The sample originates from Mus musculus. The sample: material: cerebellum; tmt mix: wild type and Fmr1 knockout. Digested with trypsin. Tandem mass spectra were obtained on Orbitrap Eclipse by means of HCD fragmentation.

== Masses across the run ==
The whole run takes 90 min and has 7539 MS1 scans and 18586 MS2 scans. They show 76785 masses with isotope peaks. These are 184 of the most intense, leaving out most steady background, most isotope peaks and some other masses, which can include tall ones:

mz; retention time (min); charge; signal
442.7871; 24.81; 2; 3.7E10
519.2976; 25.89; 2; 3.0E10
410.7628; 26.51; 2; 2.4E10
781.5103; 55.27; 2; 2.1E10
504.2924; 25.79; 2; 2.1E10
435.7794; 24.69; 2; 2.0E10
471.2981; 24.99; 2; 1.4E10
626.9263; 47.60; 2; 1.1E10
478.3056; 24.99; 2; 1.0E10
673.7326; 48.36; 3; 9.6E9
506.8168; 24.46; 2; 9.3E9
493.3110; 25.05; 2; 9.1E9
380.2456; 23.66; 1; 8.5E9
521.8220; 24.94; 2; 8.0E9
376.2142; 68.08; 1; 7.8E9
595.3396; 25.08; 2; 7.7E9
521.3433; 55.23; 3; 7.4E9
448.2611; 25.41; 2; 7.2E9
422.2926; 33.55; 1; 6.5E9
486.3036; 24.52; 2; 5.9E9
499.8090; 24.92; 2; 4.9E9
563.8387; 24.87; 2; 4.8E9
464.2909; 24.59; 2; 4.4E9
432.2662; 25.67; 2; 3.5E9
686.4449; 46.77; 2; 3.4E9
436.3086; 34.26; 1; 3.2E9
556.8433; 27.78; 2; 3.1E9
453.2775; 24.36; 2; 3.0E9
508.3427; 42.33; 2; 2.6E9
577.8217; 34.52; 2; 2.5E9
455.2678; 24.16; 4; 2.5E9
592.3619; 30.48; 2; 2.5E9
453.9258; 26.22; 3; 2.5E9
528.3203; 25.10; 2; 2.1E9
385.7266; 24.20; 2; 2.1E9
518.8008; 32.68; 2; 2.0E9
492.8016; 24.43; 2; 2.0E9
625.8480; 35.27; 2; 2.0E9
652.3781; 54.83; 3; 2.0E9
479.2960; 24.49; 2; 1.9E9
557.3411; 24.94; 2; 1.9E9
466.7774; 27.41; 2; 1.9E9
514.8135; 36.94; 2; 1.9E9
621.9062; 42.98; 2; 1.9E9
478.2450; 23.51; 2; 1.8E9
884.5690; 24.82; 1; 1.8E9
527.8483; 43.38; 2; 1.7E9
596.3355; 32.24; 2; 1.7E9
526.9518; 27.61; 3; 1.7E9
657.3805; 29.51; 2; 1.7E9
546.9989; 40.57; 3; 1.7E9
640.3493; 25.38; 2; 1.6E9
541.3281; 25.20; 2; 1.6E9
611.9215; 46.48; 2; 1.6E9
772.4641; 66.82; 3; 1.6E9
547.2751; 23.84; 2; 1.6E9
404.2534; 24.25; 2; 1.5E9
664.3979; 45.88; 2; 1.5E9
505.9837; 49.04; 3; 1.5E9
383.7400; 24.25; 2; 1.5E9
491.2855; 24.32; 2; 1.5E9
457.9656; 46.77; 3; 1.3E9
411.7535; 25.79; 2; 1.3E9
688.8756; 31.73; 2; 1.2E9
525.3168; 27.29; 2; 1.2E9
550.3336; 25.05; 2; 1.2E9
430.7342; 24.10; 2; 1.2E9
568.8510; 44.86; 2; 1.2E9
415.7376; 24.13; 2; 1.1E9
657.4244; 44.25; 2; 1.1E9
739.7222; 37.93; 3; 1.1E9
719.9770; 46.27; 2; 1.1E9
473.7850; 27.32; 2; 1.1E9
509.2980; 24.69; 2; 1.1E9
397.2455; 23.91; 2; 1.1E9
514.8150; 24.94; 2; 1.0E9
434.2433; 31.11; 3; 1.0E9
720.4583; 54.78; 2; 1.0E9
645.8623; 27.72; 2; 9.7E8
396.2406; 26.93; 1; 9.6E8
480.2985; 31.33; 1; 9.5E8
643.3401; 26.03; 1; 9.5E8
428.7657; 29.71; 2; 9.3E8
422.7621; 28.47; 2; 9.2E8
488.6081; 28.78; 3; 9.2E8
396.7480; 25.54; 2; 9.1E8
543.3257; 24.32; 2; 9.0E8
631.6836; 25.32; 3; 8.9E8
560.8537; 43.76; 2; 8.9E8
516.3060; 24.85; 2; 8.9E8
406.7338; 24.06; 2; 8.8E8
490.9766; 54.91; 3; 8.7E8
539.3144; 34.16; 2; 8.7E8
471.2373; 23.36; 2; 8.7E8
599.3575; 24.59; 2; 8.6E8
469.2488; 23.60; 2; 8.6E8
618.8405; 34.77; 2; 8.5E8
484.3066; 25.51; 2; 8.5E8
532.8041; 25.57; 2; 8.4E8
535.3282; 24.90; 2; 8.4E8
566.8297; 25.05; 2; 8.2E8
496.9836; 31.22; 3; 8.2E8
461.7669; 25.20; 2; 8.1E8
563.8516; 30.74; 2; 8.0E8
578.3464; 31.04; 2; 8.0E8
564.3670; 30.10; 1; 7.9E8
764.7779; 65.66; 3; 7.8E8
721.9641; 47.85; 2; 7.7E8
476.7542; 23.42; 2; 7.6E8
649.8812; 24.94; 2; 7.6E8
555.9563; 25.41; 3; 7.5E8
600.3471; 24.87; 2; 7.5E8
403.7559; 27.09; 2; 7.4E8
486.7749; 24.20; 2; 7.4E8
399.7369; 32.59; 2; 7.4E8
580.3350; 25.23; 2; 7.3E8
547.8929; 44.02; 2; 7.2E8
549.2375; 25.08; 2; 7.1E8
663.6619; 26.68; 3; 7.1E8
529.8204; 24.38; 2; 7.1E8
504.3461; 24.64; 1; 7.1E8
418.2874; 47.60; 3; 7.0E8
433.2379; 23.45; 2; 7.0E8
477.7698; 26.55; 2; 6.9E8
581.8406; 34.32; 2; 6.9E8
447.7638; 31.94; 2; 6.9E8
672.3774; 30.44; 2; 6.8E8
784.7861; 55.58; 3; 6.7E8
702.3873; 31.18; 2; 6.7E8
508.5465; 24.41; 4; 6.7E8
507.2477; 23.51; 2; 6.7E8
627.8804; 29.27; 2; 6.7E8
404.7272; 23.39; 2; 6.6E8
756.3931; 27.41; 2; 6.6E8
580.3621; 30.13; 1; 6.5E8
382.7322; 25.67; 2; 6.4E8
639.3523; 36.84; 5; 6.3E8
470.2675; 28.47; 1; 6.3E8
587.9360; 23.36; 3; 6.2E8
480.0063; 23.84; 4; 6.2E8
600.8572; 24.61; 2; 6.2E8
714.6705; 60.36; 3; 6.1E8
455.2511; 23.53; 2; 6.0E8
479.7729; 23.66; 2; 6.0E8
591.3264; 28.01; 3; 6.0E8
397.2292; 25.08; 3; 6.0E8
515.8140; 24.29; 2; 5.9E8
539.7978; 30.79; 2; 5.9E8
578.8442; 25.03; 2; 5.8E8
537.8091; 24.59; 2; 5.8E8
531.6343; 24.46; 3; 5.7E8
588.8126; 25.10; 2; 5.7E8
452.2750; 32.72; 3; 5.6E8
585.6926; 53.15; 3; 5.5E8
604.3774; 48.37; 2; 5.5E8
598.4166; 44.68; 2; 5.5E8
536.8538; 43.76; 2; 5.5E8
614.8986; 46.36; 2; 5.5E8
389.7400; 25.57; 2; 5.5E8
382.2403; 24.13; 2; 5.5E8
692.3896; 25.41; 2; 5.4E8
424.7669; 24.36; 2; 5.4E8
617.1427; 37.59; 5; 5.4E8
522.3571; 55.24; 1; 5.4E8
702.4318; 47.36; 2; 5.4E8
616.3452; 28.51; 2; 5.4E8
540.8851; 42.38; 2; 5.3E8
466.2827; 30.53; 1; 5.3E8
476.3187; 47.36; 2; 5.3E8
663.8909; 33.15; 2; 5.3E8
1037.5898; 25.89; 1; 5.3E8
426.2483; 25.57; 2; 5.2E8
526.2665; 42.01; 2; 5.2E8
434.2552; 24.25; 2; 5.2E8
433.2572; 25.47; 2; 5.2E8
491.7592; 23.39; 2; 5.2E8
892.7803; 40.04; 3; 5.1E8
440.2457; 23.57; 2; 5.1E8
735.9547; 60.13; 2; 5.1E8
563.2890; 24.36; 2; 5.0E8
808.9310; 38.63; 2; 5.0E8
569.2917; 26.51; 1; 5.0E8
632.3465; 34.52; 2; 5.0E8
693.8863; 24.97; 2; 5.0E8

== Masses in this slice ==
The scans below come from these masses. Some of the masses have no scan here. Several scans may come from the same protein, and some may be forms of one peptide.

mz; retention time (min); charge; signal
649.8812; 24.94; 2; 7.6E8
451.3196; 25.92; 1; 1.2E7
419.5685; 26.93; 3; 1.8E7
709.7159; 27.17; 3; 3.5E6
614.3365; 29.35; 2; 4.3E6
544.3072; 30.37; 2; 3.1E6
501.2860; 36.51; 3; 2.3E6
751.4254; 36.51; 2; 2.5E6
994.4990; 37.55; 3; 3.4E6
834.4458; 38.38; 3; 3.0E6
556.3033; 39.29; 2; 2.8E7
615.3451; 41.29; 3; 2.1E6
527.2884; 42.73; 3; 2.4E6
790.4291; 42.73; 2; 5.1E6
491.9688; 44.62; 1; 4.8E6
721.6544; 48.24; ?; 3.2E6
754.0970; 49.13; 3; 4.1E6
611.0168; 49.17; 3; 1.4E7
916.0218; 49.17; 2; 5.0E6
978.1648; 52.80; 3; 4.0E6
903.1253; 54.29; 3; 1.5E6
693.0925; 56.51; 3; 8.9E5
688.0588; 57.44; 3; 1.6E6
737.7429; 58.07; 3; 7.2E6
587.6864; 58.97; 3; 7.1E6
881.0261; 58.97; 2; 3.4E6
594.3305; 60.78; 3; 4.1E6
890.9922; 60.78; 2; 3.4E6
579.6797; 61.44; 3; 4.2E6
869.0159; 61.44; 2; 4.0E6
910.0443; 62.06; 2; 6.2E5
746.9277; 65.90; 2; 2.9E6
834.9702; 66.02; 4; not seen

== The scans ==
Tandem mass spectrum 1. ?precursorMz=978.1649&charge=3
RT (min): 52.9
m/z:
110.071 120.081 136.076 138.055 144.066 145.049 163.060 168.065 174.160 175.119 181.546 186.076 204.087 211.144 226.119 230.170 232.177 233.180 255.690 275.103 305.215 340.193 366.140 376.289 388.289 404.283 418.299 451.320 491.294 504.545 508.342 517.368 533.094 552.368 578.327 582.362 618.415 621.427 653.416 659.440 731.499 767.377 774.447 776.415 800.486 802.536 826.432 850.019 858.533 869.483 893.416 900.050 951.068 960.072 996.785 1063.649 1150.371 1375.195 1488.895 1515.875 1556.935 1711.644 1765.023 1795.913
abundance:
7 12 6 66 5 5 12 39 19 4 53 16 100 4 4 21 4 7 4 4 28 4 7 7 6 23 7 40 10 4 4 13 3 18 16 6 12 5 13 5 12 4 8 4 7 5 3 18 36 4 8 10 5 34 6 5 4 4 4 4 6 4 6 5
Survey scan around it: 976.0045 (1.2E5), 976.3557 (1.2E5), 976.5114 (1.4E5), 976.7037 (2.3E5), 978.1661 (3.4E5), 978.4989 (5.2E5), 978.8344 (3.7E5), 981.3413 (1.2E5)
Proposed peptide: [TMTpro]-VLTLAN[Glycan:HexNAc2Hex5]FTTK[TMTpro] (90%)
From: Thy-1 membrane glycoprotein (Thy1, P01831)
Matched peaks:
- y1, 451.320
- y2, 552.368
- y3, 653.416
- y4, 800.486
- b1, 404.283
- b2, 517.368
- b3, 618.415
- b4, 731.499
- b5, 802.536
- b7, 1063.649
- a1, 376.289
- HexNAc fragment oxonium, 138.055
- HexNAc fragment oxonium, 144.066
- HexNAc-2H2O oxonium, 168.065
- HexNAc-H2O oxonium, 186.076
- HexNAc oxonium, 204.087
- HexHexNAc oxonium, 366.140
- Y0 2+, 858.533
- Y1 2+, 960.072
- imm(F), 120.081
- tag ion, 305.215

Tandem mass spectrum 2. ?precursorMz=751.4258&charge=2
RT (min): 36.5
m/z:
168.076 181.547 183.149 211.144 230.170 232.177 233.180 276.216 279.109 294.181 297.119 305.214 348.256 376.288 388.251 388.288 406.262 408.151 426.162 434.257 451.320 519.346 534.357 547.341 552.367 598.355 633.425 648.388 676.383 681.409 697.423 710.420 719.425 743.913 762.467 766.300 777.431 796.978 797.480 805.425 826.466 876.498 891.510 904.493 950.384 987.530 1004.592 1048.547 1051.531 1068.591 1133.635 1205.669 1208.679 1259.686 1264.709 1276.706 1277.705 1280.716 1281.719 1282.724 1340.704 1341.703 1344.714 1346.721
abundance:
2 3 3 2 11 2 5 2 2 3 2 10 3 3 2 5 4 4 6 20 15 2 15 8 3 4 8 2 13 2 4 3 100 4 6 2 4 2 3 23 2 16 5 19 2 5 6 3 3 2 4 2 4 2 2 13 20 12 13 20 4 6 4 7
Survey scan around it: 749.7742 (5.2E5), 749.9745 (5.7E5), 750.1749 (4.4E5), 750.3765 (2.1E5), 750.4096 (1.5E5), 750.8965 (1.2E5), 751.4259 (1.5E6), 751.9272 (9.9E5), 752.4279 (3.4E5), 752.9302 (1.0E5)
Proposed peptide: [TMTpro]-ELEEVM[Oxidation]K[TMTpro] (99%)
From: Splicing regulatory glutamine/lysine-rich protein 1 (Srek1, Q8BZX4)
Matched peaks:
- y1, 451.320
- y2, 598.355
- y3, 697.423
- y4, 826.466
- y6, 1068.591
- b1, 434.257
- b2, 547.341
- b3, 676.383
- b4, 805.425
- b5, 904.493
- b6, 1051.531
- y2-CH4SO, 534.357
- y3-CH4SO, 633.425
- y4-CH4SO, 762.467
- y5-CH4SO, 891.510
- y6-CH4SO, 1004.592
- b6-CH4SO, 987.530
- a1, 406.262
- a2, 519.346
- a3, 648.388
- a4, 777.431
- a5, 876.498
- parent-CH4SO 2+, 719.425
- tag ion, 305.214

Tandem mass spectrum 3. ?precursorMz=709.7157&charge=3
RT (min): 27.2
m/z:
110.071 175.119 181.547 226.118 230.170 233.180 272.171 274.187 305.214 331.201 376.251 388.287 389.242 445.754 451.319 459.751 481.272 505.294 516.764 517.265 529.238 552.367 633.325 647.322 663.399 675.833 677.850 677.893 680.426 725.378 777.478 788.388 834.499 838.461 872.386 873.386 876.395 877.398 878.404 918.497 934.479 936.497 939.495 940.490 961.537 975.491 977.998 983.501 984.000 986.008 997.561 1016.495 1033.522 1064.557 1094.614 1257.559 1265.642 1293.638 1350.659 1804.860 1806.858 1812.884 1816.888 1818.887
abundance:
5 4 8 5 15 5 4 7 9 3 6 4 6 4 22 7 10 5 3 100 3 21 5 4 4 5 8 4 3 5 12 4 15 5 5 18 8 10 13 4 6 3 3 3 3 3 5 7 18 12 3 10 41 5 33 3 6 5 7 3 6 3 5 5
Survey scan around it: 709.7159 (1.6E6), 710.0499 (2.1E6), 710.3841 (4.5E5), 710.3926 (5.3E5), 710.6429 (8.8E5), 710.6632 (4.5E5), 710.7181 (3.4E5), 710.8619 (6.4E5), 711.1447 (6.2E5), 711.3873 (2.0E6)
Proposed peptide: [TMTpro]-AERQEDPYGPQTK[TMTpro] (99%)
From: NF-kappa-B-repressing factor (Nkrf, Q8BY02)
Matched peaks:
- y1, 451.319
- y2, 552.367
- y3, 680.426
- y4, 777.478
- y4 2+, 389.242
- y5, 834.499
- y6, 997.561
- y7, 1094.614
- b1, 376.251
- b2, 505.294
- b3 2+, 331.201
- b5, 918.497
- b5 2+, 459.751
- b6, 1033.522
- b6 2+, 517.265
- b8, 1293.638
- b8 2+, 647.322
- b9, 1350.659
- b9 2+, 675.833
- b11 2+, 788.388
- y3-NH3, 663.399
- b6-NH3, 1016.495
- a8, 1265.642
- int(PQ), 226.118
- int(RQED), 529.238
- tag ion, 305.214

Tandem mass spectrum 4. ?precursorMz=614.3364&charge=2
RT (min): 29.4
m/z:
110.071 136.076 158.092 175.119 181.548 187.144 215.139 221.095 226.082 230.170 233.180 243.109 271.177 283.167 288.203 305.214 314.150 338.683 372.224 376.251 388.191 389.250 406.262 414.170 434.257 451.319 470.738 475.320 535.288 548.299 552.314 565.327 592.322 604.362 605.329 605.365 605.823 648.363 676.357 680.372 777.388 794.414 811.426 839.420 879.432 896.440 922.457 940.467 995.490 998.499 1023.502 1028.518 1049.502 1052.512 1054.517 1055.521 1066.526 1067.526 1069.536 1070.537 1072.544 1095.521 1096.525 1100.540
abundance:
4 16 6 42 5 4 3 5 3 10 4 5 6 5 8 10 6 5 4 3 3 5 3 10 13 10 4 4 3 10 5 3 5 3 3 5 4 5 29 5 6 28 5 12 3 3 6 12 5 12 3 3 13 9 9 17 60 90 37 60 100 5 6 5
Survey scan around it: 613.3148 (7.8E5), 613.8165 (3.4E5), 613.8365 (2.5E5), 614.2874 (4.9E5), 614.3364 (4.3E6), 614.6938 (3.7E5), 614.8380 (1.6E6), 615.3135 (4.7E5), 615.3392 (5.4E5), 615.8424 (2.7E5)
Proposed peptide: [TMTpro]-ENQYTLR (99%)
From: Laminin subunit alpha-4 (Lama4, P97927)
Matched peaks:
- y1, 175.119
- y2, 288.203
- y3, 389.250
- y4, 552.314
- y5, 680.372
- y6, 794.414
- b1, 434.257
- b2, 548.299
- b3, 676.357
- b4, 839.420
- b5, 940.467
- y1-NH3, 158.092
- y2-NH3, 271.177
- y3-NH3, 372.224
- y4-NH3, 535.288
- y6-NH3, 777.388
- b5-H2O, 922.457
- a1, 406.262
- a3, 648.363
- a4, 811.426
- parent-H2O 2+, 605.329
- parent-NH3 2+, 605.823
- imm(Y), 136.076
- tag ion, 305.214

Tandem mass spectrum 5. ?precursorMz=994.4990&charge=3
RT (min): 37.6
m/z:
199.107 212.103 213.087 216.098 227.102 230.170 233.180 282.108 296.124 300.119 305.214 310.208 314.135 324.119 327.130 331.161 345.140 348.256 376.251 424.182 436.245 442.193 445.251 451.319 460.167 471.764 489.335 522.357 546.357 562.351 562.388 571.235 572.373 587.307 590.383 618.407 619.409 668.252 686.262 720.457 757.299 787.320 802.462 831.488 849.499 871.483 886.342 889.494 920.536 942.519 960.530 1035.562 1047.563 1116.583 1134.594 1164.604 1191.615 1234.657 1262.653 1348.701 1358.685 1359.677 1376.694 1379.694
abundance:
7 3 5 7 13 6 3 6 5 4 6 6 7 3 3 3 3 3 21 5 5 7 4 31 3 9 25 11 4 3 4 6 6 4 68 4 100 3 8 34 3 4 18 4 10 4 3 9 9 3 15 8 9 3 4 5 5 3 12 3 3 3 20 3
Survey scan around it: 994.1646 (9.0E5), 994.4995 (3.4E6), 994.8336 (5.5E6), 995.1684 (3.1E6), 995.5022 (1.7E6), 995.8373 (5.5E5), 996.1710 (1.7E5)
Proposed peptide: [TMTpro]-ALTPDSASSGANPESQEDAETPAK[TMTpro] (99%)
From: Pleckstrin homology domain-containing family O member 2 (Plekho2, Q8K124)
Matched peaks:
- y1, 451.319
- y2, 522.357
- y3, 619.409
- y3 2+, 310.208
- y4, 720.457
- y5, 849.499
- y6, 920.536
- y7, 1035.562
- y8, 1164.604
- y10, 1379.694
- b1, 376.251
- b2, 489.335
- b3, 590.383
- b5, 802.462
- b6, 889.494
- b7, 960.530
- b8, 1047.563
- b9, 1134.594
- b10, 1191.615
- b11, 1262.653
- b12, 1376.694
- y5-H2O, 831.488
- b3-H2O, 572.373
- b6-H2O, 871.483
- b7-H2O, 942.519
- b9-H2O, 1116.583
- b12-H2O, 1358.685
- b12-NH3, 1359.677
- a1, 348.256
- a3, 562.388
- a11, 1234.657
- a12, 1348.701
- int(TP), 199.107
- int(NP), 212.103
- int(PD), 213.087
- int(SQ), 216.098
- int(PE), 227.102
- int(PDS-H2O), 282.108
- int(TPD-H2O), 296.124
- int(PDS), 300.119
- int(TPD), 314.135
- int(ESQ-H2O), 327.130
- int(ESQ), 345.140
- int(PESQ), 442.193
- int(SQED), 460.167
- int(PESQE), 571.235
- int(PESQED), 686.262
- tag ion, 305.214

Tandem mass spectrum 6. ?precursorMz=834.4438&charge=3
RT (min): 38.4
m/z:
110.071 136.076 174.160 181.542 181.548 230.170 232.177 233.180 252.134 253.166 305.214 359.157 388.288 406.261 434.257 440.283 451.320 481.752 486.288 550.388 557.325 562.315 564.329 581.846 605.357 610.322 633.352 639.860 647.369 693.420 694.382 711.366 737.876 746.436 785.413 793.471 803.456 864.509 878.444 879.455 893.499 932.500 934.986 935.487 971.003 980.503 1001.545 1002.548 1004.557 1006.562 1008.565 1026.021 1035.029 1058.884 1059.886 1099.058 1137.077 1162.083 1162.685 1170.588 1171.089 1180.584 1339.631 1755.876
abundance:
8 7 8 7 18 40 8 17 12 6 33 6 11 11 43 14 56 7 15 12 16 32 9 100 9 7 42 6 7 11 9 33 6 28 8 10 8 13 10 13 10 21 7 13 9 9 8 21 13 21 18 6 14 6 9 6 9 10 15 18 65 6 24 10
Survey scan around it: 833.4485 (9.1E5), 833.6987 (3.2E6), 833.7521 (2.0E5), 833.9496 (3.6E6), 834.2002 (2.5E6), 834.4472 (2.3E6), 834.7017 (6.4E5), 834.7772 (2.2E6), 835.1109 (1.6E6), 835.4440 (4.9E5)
Proposed peptide: [TMTpro]-EQAIGEYEDLRAENQK[TMTpro] (99%)
From: Shootin-1 (Shtn1, Q8K2Q9)
Matched peaks:
- y1, 451.320
- y3, 693.420
- y5, 893.499
- y7, 1162.685
- y7 2+, 581.846
- y10 2+, 785.413
- y12, 1755.876
- y12 2+, 878.444
- y13 2+, 934.986
- b1, 434.257
- b2, 562.315
- b3, 633.352
- b4, 746.436
- b5, 803.456
- b6, 932.500
- b9, 1339.631
- a1, 406.261
- a3, 605.357
- imm(Y), 136.076
- tag ion, 305.214
- y13 2+ isotope, 935.487

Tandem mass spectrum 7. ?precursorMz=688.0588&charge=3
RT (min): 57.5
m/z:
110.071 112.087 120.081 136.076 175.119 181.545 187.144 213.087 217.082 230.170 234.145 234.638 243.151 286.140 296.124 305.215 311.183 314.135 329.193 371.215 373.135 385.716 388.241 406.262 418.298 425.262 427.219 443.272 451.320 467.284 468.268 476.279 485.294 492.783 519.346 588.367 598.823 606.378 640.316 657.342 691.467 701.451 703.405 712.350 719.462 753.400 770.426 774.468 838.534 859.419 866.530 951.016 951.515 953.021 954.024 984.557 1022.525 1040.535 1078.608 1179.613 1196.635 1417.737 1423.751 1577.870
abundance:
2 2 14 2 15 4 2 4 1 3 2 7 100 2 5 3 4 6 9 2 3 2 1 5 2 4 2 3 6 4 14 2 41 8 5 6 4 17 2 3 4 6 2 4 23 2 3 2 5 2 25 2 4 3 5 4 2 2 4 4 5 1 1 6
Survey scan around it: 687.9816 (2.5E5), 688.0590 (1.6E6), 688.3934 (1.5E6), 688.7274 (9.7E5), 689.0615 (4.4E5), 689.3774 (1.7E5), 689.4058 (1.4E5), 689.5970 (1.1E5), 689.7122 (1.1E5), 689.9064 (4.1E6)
Proposed peptide: [TMTpro]-TLSLFPDTLLGDPGRR (99%)
From: Potassium voltage-gated channel subfamily A member 6 (Kcna6, Q61923)
Matched peaks:
- y1, 175.119
- y3, 388.241
- y4, 485.294
- y4 2+, 243.151
- y6, 657.342
- y7, 770.426
- y7 2+, 385.716
- y9, 984.557
- y9 2+, 492.783
- y11, 1196.635
- y11 2+, 598.823
- b1, 406.262
- b2, 519.346
- b3, 606.378
- b4, 719.462
- b5, 866.530
- b7, 1078.608
- b12, 1577.870
- y3-NH3, 371.215
- y4-H2O, 467.284
- y4-NH3, 468.268
- y4-NH3 2+, 234.638
- y6-NH3, 640.316
- y7-NH3, 753.400
- y11-NH3, 1179.613
- b3-H2O, 588.367
- b4-H2O, 701.451
- a4, 691.467
- a5, 838.534
- int(PD), 213.087
- int(DT), 217.082
- int(LGD), 286.140
- int(PDT-H2O), 296.124
- int(PGR), 311.183
- int(PDT), 314.135
- int(PDTL), 427.219
- imm(R-NH3), 112.087
- imm(F), 120.081
- tag ion, 305.215

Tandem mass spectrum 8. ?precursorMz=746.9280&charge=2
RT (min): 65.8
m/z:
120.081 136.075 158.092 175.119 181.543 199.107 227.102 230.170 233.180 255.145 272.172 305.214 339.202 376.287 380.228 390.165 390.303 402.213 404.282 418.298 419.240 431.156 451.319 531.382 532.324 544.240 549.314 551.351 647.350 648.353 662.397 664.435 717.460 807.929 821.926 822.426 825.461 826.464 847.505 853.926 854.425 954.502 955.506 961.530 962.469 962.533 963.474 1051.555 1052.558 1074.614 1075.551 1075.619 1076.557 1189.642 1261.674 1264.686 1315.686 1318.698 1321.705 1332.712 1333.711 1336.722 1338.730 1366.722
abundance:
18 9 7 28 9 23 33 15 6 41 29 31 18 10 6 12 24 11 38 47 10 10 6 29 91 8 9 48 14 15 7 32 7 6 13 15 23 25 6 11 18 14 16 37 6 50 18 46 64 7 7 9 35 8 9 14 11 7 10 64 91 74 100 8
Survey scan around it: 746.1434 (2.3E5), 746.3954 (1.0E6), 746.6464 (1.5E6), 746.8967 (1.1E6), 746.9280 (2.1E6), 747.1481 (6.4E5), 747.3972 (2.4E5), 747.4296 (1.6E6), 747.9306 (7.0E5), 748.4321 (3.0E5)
Proposed peptide: [TMTpro]-IIWEDIFPR (99%)
From: Glycogen debranching enzyme (Agl, F8VPN4)
Matched peaks:
- y1, 175.119
- y2, 272.172
- y3, 419.240
- y4, 532.324
- y5, 647.350
- y7, 962.469
- y8, 1075.551
- b1, 418.298
- b2, 531.382
- b3, 717.460
- b5, 961.530
- b6, 1074.614
- y1-NH3, 158.092
- y2-NH3, 255.145
- y3-NH3, 402.213
- a1, 390.303
- int(WED), 431.156
- int(IWED), 544.240
- imm(F), 120.081
- tag ion, 305.214
- b6 isotope, 1075.619

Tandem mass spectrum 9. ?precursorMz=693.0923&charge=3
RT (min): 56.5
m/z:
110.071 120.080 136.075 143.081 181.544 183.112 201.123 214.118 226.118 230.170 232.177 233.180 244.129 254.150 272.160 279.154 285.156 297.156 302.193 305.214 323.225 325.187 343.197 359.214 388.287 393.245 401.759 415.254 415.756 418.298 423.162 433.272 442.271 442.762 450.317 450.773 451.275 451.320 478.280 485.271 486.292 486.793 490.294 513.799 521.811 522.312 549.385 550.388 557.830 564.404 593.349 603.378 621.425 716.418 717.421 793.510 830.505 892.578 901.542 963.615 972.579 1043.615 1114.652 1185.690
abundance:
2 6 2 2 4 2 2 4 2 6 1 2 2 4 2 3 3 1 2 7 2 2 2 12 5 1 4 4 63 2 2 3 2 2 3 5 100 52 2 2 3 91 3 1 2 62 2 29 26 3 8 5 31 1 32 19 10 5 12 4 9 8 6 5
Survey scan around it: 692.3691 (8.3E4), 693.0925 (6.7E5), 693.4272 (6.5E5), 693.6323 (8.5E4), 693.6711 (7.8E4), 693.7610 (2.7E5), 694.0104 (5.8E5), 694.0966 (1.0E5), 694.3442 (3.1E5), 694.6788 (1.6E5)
Proposed peptide: [TMTpro]-QGLNLAAAAAVTAAVK[TMTpro] (99%)
From: Receptor expression-enhancing protein 3 (Reep3, Q99KK1)
Matched peaks:
- y1, 451.320
- y2, 550.388
- y3, 621.425
- y5, 793.510
- y6, 892.578
- y7, 963.615
- b1, 433.272
- b2, 490.294
- b3, 603.378
- b4, 717.421
- b5, 830.505
- b6, 901.542
- b7, 972.579
- b8, 1043.615
- b9, 1114.652
- b10, 1185.690
- int(AAA), 214.118
- int(TAA-H2O), 226.118
- int(TAA), 244.129
- int(AVT-H2O), 254.150
- int(AVT), 272.160
- int(GLN), 285.156
- int(AAVT), 343.197
- tag ion, 305.214

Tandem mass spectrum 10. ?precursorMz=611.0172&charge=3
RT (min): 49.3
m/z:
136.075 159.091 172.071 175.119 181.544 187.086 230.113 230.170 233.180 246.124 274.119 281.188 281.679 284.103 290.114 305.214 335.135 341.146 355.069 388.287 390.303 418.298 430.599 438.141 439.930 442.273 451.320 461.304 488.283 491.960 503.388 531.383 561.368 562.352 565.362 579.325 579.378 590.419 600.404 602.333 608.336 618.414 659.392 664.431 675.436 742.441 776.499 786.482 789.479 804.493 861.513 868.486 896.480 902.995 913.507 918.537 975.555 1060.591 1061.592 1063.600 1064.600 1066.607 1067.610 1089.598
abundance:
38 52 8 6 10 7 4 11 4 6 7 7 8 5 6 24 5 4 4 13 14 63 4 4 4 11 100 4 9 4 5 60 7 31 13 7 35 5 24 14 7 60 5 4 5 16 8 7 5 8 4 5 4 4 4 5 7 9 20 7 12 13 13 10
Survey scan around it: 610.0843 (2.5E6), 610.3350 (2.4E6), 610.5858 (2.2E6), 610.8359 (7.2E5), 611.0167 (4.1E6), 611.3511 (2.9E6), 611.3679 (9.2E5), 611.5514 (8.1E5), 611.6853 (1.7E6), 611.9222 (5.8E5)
Proposed peptide: [TMTpro]-LISWNGNYQK[TMTpro] (99%)
From: Echinoderm microtubule-associated protein-like 1 (Eml1, Q05BC3)
Matched peaks:
- y1, 451.320
- y2, 579.378
- y3, 742.441
- y5, 913.507
- b1, 418.298
- b2, 531.383
- b3, 618.414
- b4, 804.493
- b5, 918.537
- b6, 975.555
- b7, 1089.598
- y2-H2O, 561.368
- y2-NH3, 562.352
- y2-NH3 2+, 281.679
- y5-NH3, 896.480
- b3-H2O, 600.404
- b4-H2O, 786.482
- a1, 390.303
- a2, 503.388
- a3, 590.419
- a4, 776.499
- int(NG), 172.071
- int(SW-CO), 246.124
- int(SW), 274.119
- int(GNY), 335.135
- imm(Y), 136.075
- imm(W), 159.091
- tag ion, 305.214

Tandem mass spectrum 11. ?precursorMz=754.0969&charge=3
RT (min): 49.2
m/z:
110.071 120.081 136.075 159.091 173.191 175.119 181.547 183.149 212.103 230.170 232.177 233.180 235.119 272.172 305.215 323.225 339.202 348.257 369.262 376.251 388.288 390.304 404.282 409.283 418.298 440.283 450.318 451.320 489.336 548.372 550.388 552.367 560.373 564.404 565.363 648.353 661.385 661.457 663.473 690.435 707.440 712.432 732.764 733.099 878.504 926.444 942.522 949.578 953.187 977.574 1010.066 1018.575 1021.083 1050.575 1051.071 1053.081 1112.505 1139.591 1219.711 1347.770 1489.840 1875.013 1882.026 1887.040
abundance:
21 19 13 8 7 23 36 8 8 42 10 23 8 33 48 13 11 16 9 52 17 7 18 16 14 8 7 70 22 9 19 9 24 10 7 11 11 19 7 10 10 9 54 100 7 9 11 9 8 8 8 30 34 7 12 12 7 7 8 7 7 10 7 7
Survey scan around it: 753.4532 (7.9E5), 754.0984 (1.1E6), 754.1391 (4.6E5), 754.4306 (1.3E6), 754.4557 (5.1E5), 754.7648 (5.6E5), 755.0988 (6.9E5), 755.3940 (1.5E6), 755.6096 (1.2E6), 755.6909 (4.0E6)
Proposed peptide: [TMTpro]-ALAFNGVM[Oxidation]FGDRPLK[TMTpro] (99%)
From: Splicing regulatory glutamine/lysine-rich protein 1 (Srek1, Q8BZX4)
Matched peaks:
- y1, 451.320
- y2, 564.404
- y3, 661.457
- y4 2+, 409.283
- b1, 376.251
- b2, 489.336
- b3, 560.373
- b4, 707.440
- b6, 878.504
- b7, 977.574
- y8-CH4SO, 1219.711
- y11-CH4SO, 1489.840
- a1, 348.257
- a7, 949.578
- parent-CH4SO 3+, 732.764
- imm(F), 120.081
- tag ion, 305.215
- parent-CH4SO 3+ isotope, 733.099
Likely co-fragmented peptide: [TMTpro]-VEDYDADEEVQLVK[TMTpro] (3+), giving y2 550.388, b3 648.353, y3 663.473, b5 926.444, b7 1112.505

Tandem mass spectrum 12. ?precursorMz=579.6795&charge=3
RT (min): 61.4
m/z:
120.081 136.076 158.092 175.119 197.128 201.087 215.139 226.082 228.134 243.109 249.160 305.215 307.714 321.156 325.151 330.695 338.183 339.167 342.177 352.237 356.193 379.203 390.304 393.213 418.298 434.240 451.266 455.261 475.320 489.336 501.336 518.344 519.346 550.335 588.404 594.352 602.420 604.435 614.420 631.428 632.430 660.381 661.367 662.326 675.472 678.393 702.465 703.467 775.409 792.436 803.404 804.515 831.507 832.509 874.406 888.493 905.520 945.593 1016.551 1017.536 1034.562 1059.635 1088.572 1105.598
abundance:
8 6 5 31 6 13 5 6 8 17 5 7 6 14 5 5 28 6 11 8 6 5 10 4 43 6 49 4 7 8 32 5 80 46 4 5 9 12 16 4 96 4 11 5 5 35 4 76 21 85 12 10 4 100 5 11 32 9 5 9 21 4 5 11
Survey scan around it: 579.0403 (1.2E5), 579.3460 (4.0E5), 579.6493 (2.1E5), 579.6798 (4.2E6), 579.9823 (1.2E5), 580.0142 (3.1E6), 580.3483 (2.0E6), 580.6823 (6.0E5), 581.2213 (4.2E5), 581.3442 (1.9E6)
Proposed peptide: [TMTpro]-LTLAELNQVLYR (99%)
From: Glycogen debranching enzyme (Agl, F8VPN4)
Matched peaks:
- y1, 175.119
- y2, 338.183
- y3, 451.266
- y4, 550.335
- y5, 678.393
- y6, 792.436
- y7, 905.520
- y8, 1034.562
- y9, 1105.598
- b1, 418.298
- b2, 519.346
- b3, 632.430
- b4, 703.467
- b5, 832.509
- b6, 945.593
- b7, 1059.635
- y1-NH3, 158.092
- y2-NH3, 321.156
- y3-NH3, 434.240
- y5-NH3, 661.367
- y6-NH3, 775.409
- y7-NH3, 888.493
- y8-H2O, 1016.551
- y8-NH3, 1017.536
- y9-NH3, 1088.572
- b2-H2O, 501.336
- b3-H2O, 614.420
- a1, 390.304
- a3, 604.435
- a4, 675.472
- a5, 804.515
- int(TL-H2O), 197.128
- int(AE), 201.087
- int(TL), 215.139
- int(LN), 228.134
- int(NQ), 243.109
- int(NQV), 342.177
- int(LNQ), 356.193
- int(LNQV), 455.261
- imm(Y), 136.076
- tag ion, 305.215

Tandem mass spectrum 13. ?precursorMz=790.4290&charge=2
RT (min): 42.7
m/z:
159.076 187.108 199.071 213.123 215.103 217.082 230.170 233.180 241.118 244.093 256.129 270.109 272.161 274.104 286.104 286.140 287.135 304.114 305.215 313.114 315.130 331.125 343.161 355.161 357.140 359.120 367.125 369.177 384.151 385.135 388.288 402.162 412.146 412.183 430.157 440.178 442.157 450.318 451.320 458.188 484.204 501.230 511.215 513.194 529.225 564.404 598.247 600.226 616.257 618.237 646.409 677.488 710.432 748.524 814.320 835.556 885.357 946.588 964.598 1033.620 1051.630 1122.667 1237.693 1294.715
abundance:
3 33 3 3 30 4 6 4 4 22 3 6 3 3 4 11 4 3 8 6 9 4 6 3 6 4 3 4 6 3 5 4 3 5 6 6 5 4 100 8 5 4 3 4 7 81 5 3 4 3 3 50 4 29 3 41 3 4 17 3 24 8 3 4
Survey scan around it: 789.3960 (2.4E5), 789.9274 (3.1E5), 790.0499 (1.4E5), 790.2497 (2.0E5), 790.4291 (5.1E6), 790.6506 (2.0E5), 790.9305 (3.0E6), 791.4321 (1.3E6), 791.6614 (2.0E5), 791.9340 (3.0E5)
Proposed peptide: DVAGDASESALLK[TMTpro] (99%)
From: Sodium/potassium-transporting ATPase subunit alpha-3 (Atp1a3, Q6PIC6)
Matched peaks:
- y1, 451.320
- y2, 564.404
- y3, 677.488
- y4, 748.524
- y5, 835.556
- y6, 964.598
- y7, 1051.630
- y8, 1122.667
- y9, 1237.693
- y10, 1294.715
- b2, 215.103
- b3, 286.140
- b4, 343.161
- b5, 458.188
- b6, 529.225
- b7, 616.257
- y6-H2O, 946.588
- y7-H2O, 1033.620
- b5-H2O, 440.178
- b6-H2O, 511.215
- b7-H2O, 598.247
- b9-H2O, 814.320
- b10-H2O, 885.357
- a2, 187.108
- a6, 501.230
- int(AS), 159.076
- int(SE-H2O), 199.071
- int(SE), 217.082
- int(AGD), 244.093
- int(SAL), 272.161
- int(DAS), 274.104
- int(SES-H2O), 286.104
- int(SES), 304.114
- int(AGDA), 315.130
- int(GDAS), 331.125
- tag ion, 305.215

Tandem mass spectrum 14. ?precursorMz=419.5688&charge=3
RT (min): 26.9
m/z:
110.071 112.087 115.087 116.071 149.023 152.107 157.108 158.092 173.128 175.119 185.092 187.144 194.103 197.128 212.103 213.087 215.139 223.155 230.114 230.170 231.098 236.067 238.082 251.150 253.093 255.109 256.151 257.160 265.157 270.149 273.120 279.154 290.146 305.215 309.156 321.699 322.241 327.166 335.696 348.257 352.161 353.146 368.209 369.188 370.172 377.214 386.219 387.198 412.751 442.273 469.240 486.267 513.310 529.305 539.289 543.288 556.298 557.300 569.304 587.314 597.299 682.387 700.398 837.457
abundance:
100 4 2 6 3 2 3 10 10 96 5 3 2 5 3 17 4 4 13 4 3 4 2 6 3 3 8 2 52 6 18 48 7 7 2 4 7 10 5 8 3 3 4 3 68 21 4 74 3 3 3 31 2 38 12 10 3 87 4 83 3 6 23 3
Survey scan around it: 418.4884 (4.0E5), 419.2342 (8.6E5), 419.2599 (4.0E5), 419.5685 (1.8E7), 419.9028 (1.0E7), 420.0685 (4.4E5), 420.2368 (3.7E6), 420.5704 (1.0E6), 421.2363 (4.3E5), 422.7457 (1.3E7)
Proposed peptide: [TMTpro]-DHLTVPDR (99%)
From: Interactor protein for cytohesin exchange factors 1 (Ipcef1, Q5DU31)
Matched peaks:
- y1, 175.119
- y2, 290.146
- y3, 387.198
- y3 2+, 194.103
- y4, 486.267
- y5, 587.314
- y6, 700.398
- y7, 837.457
- b2, 557.300
- b2 2+, 279.154
- b3 2+, 335.696
- b4 2+, 386.219
- y1-H2O, 157.108
- y1-NH3, 158.092
- y2-NH3, 273.120
- y3-H2O, 369.188
- y3-NH3, 370.172
- y4-NH3, 469.240
- y5-H2O, 569.304
- y6-H2O, 682.387
- b2-H2O, 539.289
- b2-H2O 2+, 270.149
- b4-H2O 2+, 377.214
- a2, 529.305
- int(PD-CO), 185.092
- int(LT-CO), 187.144
- int(VP), 197.128
- int(PD), 213.087
- int(LT), 215.139
- int(HL-CO), 223.155
- int(HL), 251.150
- imm(H), 110.071
- imm(R-NH3), 112.087
- tag ion, 305.215

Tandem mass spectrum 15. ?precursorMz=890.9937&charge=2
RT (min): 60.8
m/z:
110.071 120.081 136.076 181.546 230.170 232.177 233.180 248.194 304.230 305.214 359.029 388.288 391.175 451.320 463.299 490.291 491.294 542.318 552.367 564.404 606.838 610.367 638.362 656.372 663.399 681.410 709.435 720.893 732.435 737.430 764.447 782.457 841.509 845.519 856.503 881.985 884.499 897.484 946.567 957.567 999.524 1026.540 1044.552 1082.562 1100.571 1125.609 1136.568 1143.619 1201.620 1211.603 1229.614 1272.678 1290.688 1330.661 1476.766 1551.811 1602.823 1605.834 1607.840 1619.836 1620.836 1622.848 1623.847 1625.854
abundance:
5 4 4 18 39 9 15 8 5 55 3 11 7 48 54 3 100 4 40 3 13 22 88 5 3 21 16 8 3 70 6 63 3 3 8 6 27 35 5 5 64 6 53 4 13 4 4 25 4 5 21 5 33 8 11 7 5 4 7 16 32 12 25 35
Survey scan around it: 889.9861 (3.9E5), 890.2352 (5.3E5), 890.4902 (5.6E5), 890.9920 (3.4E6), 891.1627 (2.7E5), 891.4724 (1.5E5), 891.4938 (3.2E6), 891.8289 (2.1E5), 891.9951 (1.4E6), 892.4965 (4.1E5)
Proposed peptide: [TMTpro]-WFVFDTETK[TMTpro] (99%)
From: Echinoderm microtubule-associated protein-like 1 (Eml1, Q05BC3)
Matched peaks:
- y1, 451.320
- y2, 552.367
- y3, 681.410
- y4, 782.457
- y5, 897.484
- y6, 1044.552
- y7, 1143.619
- y8, 1290.688
- b1, 491.294
- b2, 638.362
- b3, 737.430
- b4, 884.499
- b5, 999.524
- b6, 1100.571
- b7, 1229.614
- b8, 1330.661
- y3-H2O, 663.399
- y4-H2O, 764.447
- y6-H2O, 1026.540
- y7-H2O, 1125.609
- y8-H2O, 1272.678
- b6-H2O, 1082.562
- b7-H2O, 1211.603
- a1, 463.299
- a2, 610.367
- a3, 709.435
- a4, 856.503
- a7, 1201.620
- parent-H2O 2+, 881.985
- imm(F), 120.081
- tag ion, 305.214

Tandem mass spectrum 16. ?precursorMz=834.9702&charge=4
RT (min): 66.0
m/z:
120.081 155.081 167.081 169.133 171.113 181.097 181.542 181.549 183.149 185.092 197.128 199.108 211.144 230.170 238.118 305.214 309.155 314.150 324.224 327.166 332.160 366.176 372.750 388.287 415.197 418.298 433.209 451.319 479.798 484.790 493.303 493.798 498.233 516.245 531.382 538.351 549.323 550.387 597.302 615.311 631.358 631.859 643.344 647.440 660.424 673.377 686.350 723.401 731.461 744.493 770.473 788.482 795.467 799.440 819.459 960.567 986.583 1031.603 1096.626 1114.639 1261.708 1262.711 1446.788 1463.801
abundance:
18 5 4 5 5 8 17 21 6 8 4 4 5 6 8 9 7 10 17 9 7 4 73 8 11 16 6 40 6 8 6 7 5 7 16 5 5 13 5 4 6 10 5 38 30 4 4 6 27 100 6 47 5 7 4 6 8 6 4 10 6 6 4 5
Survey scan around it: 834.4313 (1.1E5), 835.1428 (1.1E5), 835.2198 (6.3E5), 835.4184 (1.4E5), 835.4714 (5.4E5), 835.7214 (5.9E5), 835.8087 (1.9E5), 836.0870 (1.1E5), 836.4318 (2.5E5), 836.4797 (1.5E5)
Proposed peptide: [TMTpro]-LLEAGPTQFTTPLPSFTTVASEPPVK[TMTpro] (99%)
From: Bromodomain-containing protein 8 (Brd8, Q8R3B7)
Matched peaks:
- y1, 451.319
- y2, 550.387
- y3, 647.440
- y3 2+, 324.224
- y4, 744.493
- y4 2+, 372.750
- y6, 960.567
- y7, 1031.603
- b1, 418.298
- b2, 531.382
- b3, 660.424
- b4, 731.461
- b5, 788.482
- b7, 986.583
- b8, 1114.639
- b9, 1261.708
- b11, 1463.801
- b5-H2O, 770.473
- b8-H2O, 1096.626
- b11-NH3, 1446.788
- int(GP), 155.081
- int(PS-H2O), 167.081
- int(PV-CO), 169.133
- int(VA), 171.113
- int(PT-H2O), 181.097
- int(PL-CO), 183.149
- int(PS), 185.092
- int(PV), 197.128
- int(PT), 199.108
- int(PL), 211.144
- int(PTQ-H2O), 309.155
- int(PSF-H2O), 314.150
- int(PTQ), 327.166
- int(PSF), 332.160
- int(PSFT), 433.209
- int(PLPSFT), 643.344
- imm(F), 120.081
- tag ion, 305.214
- b9 isotope, 1262.711

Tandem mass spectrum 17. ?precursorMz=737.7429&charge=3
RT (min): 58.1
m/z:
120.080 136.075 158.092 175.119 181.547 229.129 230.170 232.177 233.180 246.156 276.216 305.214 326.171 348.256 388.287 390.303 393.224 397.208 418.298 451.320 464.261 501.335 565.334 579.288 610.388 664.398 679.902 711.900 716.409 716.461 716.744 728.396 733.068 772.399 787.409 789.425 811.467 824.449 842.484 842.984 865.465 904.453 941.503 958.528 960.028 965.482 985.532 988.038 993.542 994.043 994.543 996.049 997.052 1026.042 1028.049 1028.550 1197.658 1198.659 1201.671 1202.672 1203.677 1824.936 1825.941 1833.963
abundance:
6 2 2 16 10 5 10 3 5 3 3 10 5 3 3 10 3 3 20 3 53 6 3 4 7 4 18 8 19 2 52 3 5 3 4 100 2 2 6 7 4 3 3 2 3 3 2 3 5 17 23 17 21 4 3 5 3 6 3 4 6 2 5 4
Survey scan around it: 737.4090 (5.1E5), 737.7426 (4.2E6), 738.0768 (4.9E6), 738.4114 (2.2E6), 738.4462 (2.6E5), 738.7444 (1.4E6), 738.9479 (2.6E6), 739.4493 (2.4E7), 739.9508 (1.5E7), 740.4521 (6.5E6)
Proposed peptide: [TMTpro]-LM[Oxidation]YFK[TMTpro]DPLDAFAR (99%)
From: ArfGAP with dual PH domains 1 (Adap1, E9PY16)
Matched peaks:
- y1, 175.119
- y2, 246.156
- y3, 393.224
- y4, 464.261
- y5, 579.288
- y7, 789.425
- y8, 904.453
- b1, 418.298
- b2, 565.334
- b3, 728.396
- b6 2+, 711.900
- y1-NH3, 158.092
- y2-NH3, 229.129
- y7-NH3, 772.399
- b2-CH4SO, 501.335
- b3-CH4SO, 664.398
- b4-CH4SO, 811.467
- a1, 390.303
- parent-CH4SO 3+, 716.409
- int(DPL), 326.171
- int(PLDA), 397.208
- imm(F), 120.080
- imm(Y), 136.075
- tag ion, 305.214

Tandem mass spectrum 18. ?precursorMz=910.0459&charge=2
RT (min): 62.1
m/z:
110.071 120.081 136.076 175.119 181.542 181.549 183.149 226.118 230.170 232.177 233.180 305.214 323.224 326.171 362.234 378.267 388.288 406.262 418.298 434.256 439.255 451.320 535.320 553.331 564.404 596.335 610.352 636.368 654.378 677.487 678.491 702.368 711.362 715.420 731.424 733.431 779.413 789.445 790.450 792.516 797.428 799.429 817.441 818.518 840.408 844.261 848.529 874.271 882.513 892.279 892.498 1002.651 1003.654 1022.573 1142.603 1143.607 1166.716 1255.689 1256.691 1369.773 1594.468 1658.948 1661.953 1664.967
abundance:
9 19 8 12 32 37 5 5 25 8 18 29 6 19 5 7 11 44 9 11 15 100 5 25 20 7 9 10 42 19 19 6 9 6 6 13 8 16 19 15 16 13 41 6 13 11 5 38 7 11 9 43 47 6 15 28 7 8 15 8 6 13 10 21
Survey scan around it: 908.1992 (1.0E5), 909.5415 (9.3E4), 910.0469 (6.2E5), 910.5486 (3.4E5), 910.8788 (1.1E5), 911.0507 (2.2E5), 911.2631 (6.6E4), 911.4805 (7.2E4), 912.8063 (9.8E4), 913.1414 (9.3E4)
Proposed peptide: [TMTpro]-TFTYPLDLIK[TMTpro] (99%)
From: Mitochondrial thiamine pyrophosphate carrier (Slc25a19, Q9DAM5)
Matched peaks:
- y1, 451.320
- y2, 564.404
- y3, 677.487
- y4, 792.516
- y6, 1002.651
- b1, 406.262
- b2, 553.331
- b3, 654.378
- b4, 817.441
- b7, 1142.603
- b8, 1255.689
- b2-H2O, 535.320
- b3-H2O, 636.368
- b4-H2O, 799.429
- a1, 378.267
- a4, 789.445
- int(PLD), 326.171
- int(PLDL), 439.255
- imm(F), 120.081
- imm(Y), 136.076
- tag ion, 305.214
- y6 isotope, 1003.654

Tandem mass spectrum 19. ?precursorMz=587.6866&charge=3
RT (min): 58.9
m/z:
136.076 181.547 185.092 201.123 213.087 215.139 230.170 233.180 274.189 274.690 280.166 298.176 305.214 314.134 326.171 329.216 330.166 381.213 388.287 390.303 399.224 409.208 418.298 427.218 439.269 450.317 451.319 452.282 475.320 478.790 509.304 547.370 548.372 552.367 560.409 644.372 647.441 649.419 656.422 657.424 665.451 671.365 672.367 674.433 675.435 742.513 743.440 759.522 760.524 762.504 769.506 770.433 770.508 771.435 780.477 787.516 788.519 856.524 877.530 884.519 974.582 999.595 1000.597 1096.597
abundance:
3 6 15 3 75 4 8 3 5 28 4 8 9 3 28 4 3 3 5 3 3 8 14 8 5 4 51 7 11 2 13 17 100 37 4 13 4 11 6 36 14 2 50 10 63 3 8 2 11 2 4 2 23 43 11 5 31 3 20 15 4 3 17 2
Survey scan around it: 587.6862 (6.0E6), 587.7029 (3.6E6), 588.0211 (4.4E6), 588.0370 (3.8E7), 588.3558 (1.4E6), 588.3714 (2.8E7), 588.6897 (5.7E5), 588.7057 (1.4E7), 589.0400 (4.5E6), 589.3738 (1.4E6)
Proposed peptide: [TMTpro]-FGYVLPDITK[TMTpro] (99%)
From: Large ribosomal subunit protein uL15m (Mrpl15, Q9CPR5)
Matched peaks:
- y1, 451.319
- y2, 552.367
- y3, 665.451
- y4, 780.477
- y5, 877.530
- y5 2+, 439.269
- b1, 452.282
- b2, 509.304
- b3, 672.367
- b4, 771.435
- b5, 884.519
- b7, 1096.597
- y3-H2O, 647.441
- a3, 644.372
- a4, 743.440
- a5, 856.524
- int(LPD), 326.171
- int(DIT), 330.166
- int(PDIT), 427.218
- imm(Y), 136.076
- tag ion, 305.214

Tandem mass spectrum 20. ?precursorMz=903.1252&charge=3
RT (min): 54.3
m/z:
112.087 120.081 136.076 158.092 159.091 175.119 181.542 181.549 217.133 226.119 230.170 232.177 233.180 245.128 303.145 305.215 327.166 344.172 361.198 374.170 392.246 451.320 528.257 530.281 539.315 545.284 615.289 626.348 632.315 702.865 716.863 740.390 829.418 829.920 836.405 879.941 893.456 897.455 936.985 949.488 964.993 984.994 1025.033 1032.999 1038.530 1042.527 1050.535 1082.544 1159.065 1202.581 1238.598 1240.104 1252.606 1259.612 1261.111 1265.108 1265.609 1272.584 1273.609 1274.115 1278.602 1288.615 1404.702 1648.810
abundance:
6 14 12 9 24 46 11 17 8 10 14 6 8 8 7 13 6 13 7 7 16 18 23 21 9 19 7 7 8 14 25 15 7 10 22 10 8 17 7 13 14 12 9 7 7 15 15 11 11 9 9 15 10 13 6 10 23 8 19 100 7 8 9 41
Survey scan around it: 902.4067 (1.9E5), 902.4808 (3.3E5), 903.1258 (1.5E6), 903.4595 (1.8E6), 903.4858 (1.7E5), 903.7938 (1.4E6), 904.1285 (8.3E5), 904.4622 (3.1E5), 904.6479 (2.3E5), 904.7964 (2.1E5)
Proposed peptide: [TMTpro]-SFSNYRPFEPQTLGFSPSWR (99%)
From: Selenide, water dikinase 2 (Sephs2, P97364)
Matched peaks:
- y1, 175.119
- y2, 361.198
- y4, 545.284
- y5, 632.315
- y7, 836.405
- y8, 949.488
- y9, 1050.535
- y12, 1404.702
- y14, 1648.810
- b1, 392.246
- b2, 539.315
- b3, 626.348
- b4, 740.390
- b6 2+, 530.281
- b9 2+, 716.863
- b11 2+, 829.418
- b12 2+, 879.941
- b14 2+, 964.993
- b15 2+, 1038.530
- y1-NH3, 158.092
- y2-NH3, 344.172
- y4-NH3, 528.257
- y5-NH3, 615.289
- y17-NH3 2+, 1032.999
- b6-NH3, 1042.527
- parent-NH3 3+, 897.455
- int(PF-CO), 217.133
- int(PQ), 226.119
- int(PF), 245.128
- int(PQT), 327.166
- int(PFE), 374.170
- imm(R-NH3), 112.087
- imm(F), 120.081
- imm(Y), 136.076
- imm(W), 159.091
- tag ion, 305.215
- b11 2+ isotope, 829.920

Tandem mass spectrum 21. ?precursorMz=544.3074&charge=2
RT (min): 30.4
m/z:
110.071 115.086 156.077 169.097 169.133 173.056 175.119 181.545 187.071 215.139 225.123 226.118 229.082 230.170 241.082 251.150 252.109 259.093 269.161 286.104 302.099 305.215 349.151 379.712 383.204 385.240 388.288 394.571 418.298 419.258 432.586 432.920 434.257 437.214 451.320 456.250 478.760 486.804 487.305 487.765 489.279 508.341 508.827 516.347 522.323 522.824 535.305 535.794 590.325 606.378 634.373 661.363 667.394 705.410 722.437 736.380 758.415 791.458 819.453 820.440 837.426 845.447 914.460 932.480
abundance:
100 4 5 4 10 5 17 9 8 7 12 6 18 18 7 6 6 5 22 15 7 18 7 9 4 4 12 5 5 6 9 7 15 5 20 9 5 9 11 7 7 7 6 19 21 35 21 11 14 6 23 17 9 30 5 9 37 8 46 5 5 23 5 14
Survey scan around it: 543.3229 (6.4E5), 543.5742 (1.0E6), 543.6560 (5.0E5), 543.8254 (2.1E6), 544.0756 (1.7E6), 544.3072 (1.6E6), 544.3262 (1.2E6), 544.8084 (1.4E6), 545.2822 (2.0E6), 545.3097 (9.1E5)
Proposed peptide: [TMTpro]-ETVANHL (99%)
From: GATA zinc finger domain-containing protein 1 (Gatad1, Q920S3)
Matched peaks:
- y2, 269.161
- y3, 383.204
- b1, 434.257
- b2, 535.305
- b3, 634.373
- b4, 705.410
- b5, 819.453
- b6 2+, 478.760
- y2-H2O, 251.150
- y4-NH3, 437.214
- a3, 606.378
- a5, 791.458
- parent-NH3 2+, 535.794
- imm(H), 110.071
- tag ion, 305.215

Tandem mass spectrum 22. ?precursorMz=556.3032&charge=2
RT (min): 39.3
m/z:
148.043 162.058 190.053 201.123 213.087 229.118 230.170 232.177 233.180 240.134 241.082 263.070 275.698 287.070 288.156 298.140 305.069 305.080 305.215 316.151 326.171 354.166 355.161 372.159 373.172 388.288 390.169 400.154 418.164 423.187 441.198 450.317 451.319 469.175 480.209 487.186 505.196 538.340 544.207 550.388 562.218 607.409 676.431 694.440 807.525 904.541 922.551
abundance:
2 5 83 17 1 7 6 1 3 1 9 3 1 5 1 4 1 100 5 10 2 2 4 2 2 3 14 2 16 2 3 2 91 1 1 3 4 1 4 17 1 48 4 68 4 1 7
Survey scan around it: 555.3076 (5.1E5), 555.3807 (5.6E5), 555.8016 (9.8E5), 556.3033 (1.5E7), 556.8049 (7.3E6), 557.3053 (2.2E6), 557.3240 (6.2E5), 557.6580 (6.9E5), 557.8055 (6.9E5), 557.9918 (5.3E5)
Proposed peptide: [Acetyl]-M[Oxidation]DLSGVK[TMTpro] (99%)
From: RNA-binding protein with serine-rich domain 1 (Rnps1, Q99M28)
Matched peaks:
- y1, 451.319
- y2, 550.388
- y3, 607.409
- y4, 694.440
- y5, 807.525
- y6, 922.551
- b1, 190.053
- b2, 305.080
- b3, 418.164
- b4, 505.196
- b5, 562.218
- y4-H2O, 676.431
- y6-H2O, 904.541
- b2-CH4SO, 241.082
- b2-H2O, 287.070
- b3-CH4SO, 354.166
- b3-H2O, 400.154
- b4-CH4SO, 441.198
- b4-H2O, 487.186
- b5-H2O, 544.207
- a1, 162.058
- a3, 390.169
- int(LS), 201.123
- int(DL), 229.118
- int(DLS-H2O), 298.140
- int(DLS), 316.151
- int(DLSG), 373.172
- tag ion, 305.215

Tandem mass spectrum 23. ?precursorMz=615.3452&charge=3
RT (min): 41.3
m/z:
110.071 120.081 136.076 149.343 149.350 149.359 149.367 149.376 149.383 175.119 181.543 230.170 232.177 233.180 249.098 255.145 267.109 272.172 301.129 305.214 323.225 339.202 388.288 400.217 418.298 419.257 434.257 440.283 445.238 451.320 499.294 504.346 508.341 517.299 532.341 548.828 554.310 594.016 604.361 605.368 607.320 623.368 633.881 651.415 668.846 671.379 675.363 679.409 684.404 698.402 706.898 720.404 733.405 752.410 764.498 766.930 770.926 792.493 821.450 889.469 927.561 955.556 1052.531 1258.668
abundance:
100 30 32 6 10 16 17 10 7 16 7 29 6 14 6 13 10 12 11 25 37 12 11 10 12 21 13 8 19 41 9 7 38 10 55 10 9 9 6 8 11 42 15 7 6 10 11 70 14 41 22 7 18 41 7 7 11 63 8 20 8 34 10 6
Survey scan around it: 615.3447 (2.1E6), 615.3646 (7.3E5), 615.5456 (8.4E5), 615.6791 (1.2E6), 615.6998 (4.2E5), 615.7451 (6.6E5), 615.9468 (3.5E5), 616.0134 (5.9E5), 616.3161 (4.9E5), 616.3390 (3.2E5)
Proposed peptide: [TMTpro]-NIFIYHEDGK[TMTpro] (99%)
From: ArfGAP with dual PH domains 1 (Adap1, E9PY16)
Matched peaks:
- y1, 451.320
- y2, 508.341
- y3, 623.368
- y4, 752.410
- y5, 889.469
- y5 2+, 445.238
- y6, 1052.531
- b1, 419.257
- b2, 532.341
- b3, 679.409
- b4, 792.493
- b5, 955.556
- b8 2+, 668.846
- a2, 504.346
- a3, 651.415
- a4, 764.498
- a5, 927.561
- int(HE-H2O), 249.098
- int(HE), 267.109
- int(YH), 301.129
- imm(H), 110.071
- imm(F), 120.081
- imm(Y), 136.076
- tag ion, 305.214

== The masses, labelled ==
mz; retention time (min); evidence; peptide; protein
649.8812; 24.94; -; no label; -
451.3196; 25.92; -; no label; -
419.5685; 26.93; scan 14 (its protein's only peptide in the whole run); [TMTpro]-DHLTVPDR; Ipcef1 (rests on one peptide)
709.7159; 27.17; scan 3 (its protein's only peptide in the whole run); [TMTpro]-AERQEDPYGPQTK[TMTpro]; Nkrf (rests on one peptide)
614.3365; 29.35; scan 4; [TMTpro]-ENQYTLR; Lama4
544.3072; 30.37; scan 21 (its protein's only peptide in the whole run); [TMTpro]-ETVANHL; Gatad1 (rests on one peptide)
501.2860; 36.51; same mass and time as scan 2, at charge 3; [TMTpro]-ELEEVM[Oxidation]K[TMTpro]; Srek1
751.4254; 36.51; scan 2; [TMTpro]-ELEEVM[Oxidation]K[TMTpro]; Srek1
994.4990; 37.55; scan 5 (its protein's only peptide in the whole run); [TMTpro]-ALTPDSASSGANPESQEDAETPAK[TMTpro]; Plekho2 (rests on one peptide)
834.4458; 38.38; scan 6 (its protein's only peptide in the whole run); [TMTpro]-EQAIGEYEDLRAENQK[TMTpro]; Shtn1 (rests on one peptide)
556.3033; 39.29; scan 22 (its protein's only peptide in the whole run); [Acetyl]-M[Oxidation]DLSGVK[TMTpro]; Rnps1 (rests on one peptide)
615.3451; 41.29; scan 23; [TMTpro]-NIFIYHEDGK[TMTpro]; Adap1
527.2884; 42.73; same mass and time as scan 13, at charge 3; DVAGDASESALLK[TMTpro]; Atp1a3
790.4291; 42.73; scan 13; DVAGDASESALLK[TMTpro]; Atp1a3
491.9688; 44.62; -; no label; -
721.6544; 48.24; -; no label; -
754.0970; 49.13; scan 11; [TMTpro]-ALAFNGVM[Oxidation]FGDRPLK[TMTpro]; Srek1
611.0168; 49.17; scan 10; [TMTpro]-LISWNGNYQK[TMTpro]; Eml1
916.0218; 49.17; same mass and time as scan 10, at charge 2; [TMTpro]-LISWNGNYQK[TMTpro]; Eml1
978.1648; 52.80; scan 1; [TMTpro]-VLTLAN[Glycan:HexNAc2Hex5]FTTK[TMTpro]; Thy1
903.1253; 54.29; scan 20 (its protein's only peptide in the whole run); [TMTpro]-SFSNYRPFEPQTLGFSPSWR; Sephs2 (rests on one peptide)
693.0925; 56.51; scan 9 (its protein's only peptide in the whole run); [TMTpro]-QGLNLAAAAAVTAAVK[TMTpro]; Reep3 (rests on one peptide)
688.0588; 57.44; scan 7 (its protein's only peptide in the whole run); [TMTpro]-TLSLFPDTLLGDPGRR; Kcna6 (rests on one peptide)
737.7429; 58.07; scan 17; [TMTpro]-LM[Oxidation]YFK[TMTpro]DPLDAFAR; Adap1
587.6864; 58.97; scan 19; [TMTpro]-FGYVLPDITK[TMTpro]; Mrpl15
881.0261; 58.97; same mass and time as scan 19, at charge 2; [TMTpro]-FGYVLPDITK[TMTpro]; Mrpl15
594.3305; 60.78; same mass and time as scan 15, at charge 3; [TMTpro]-WFVFDTETK[TMTpro]; Eml1
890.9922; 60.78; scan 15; [TMTpro]-WFVFDTETK[TMTpro]; Eml1
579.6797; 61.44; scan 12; [TMTpro]-LTLAELNQVLYR; Agl
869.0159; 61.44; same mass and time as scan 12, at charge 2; [TMTpro]-LTLAELNQVLYR; Agl
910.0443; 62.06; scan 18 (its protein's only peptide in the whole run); [TMTpro]-TFTYPLDLIK[TMTpro]; Slc25a19 (rests on one peptide)
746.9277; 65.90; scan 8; [TMTpro]-IIWEDIFPR; Agl
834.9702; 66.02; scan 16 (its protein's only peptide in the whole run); [TMTpro]-LLEAGPTQFTTPLPSFTTVASEPPVK[TMTpro]; Brd8 (rests on one peptide)

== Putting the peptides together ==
- Scans 2 and 11: 2 peptides of Splicing regulatory glutamine/lysine-rich protein 1 (Srek1, Q8BZX4). These scans cover residues 125-139 and 161-167 of its 494 residues.
- Scans 8 and 12: 2 peptides of Glycogen debranching enzyme (Agl, F8VPN4). These scans cover residues 287-295 and 899-910 of its 1532 residues.
- Scans 10 and 15: 2 peptides of Echinoderm microtubule-associated protein-like 1 (Eml1, Q05BC3). These scans cover residues 483-492 and 607-615 of its 814 residues.
- Scans 17 and 23: 2 peptides of ArfGAP with dual PH domains 1 (Adap1, E9PY16). These scans cover residues 207-216 and 282-294 of its 374 residues.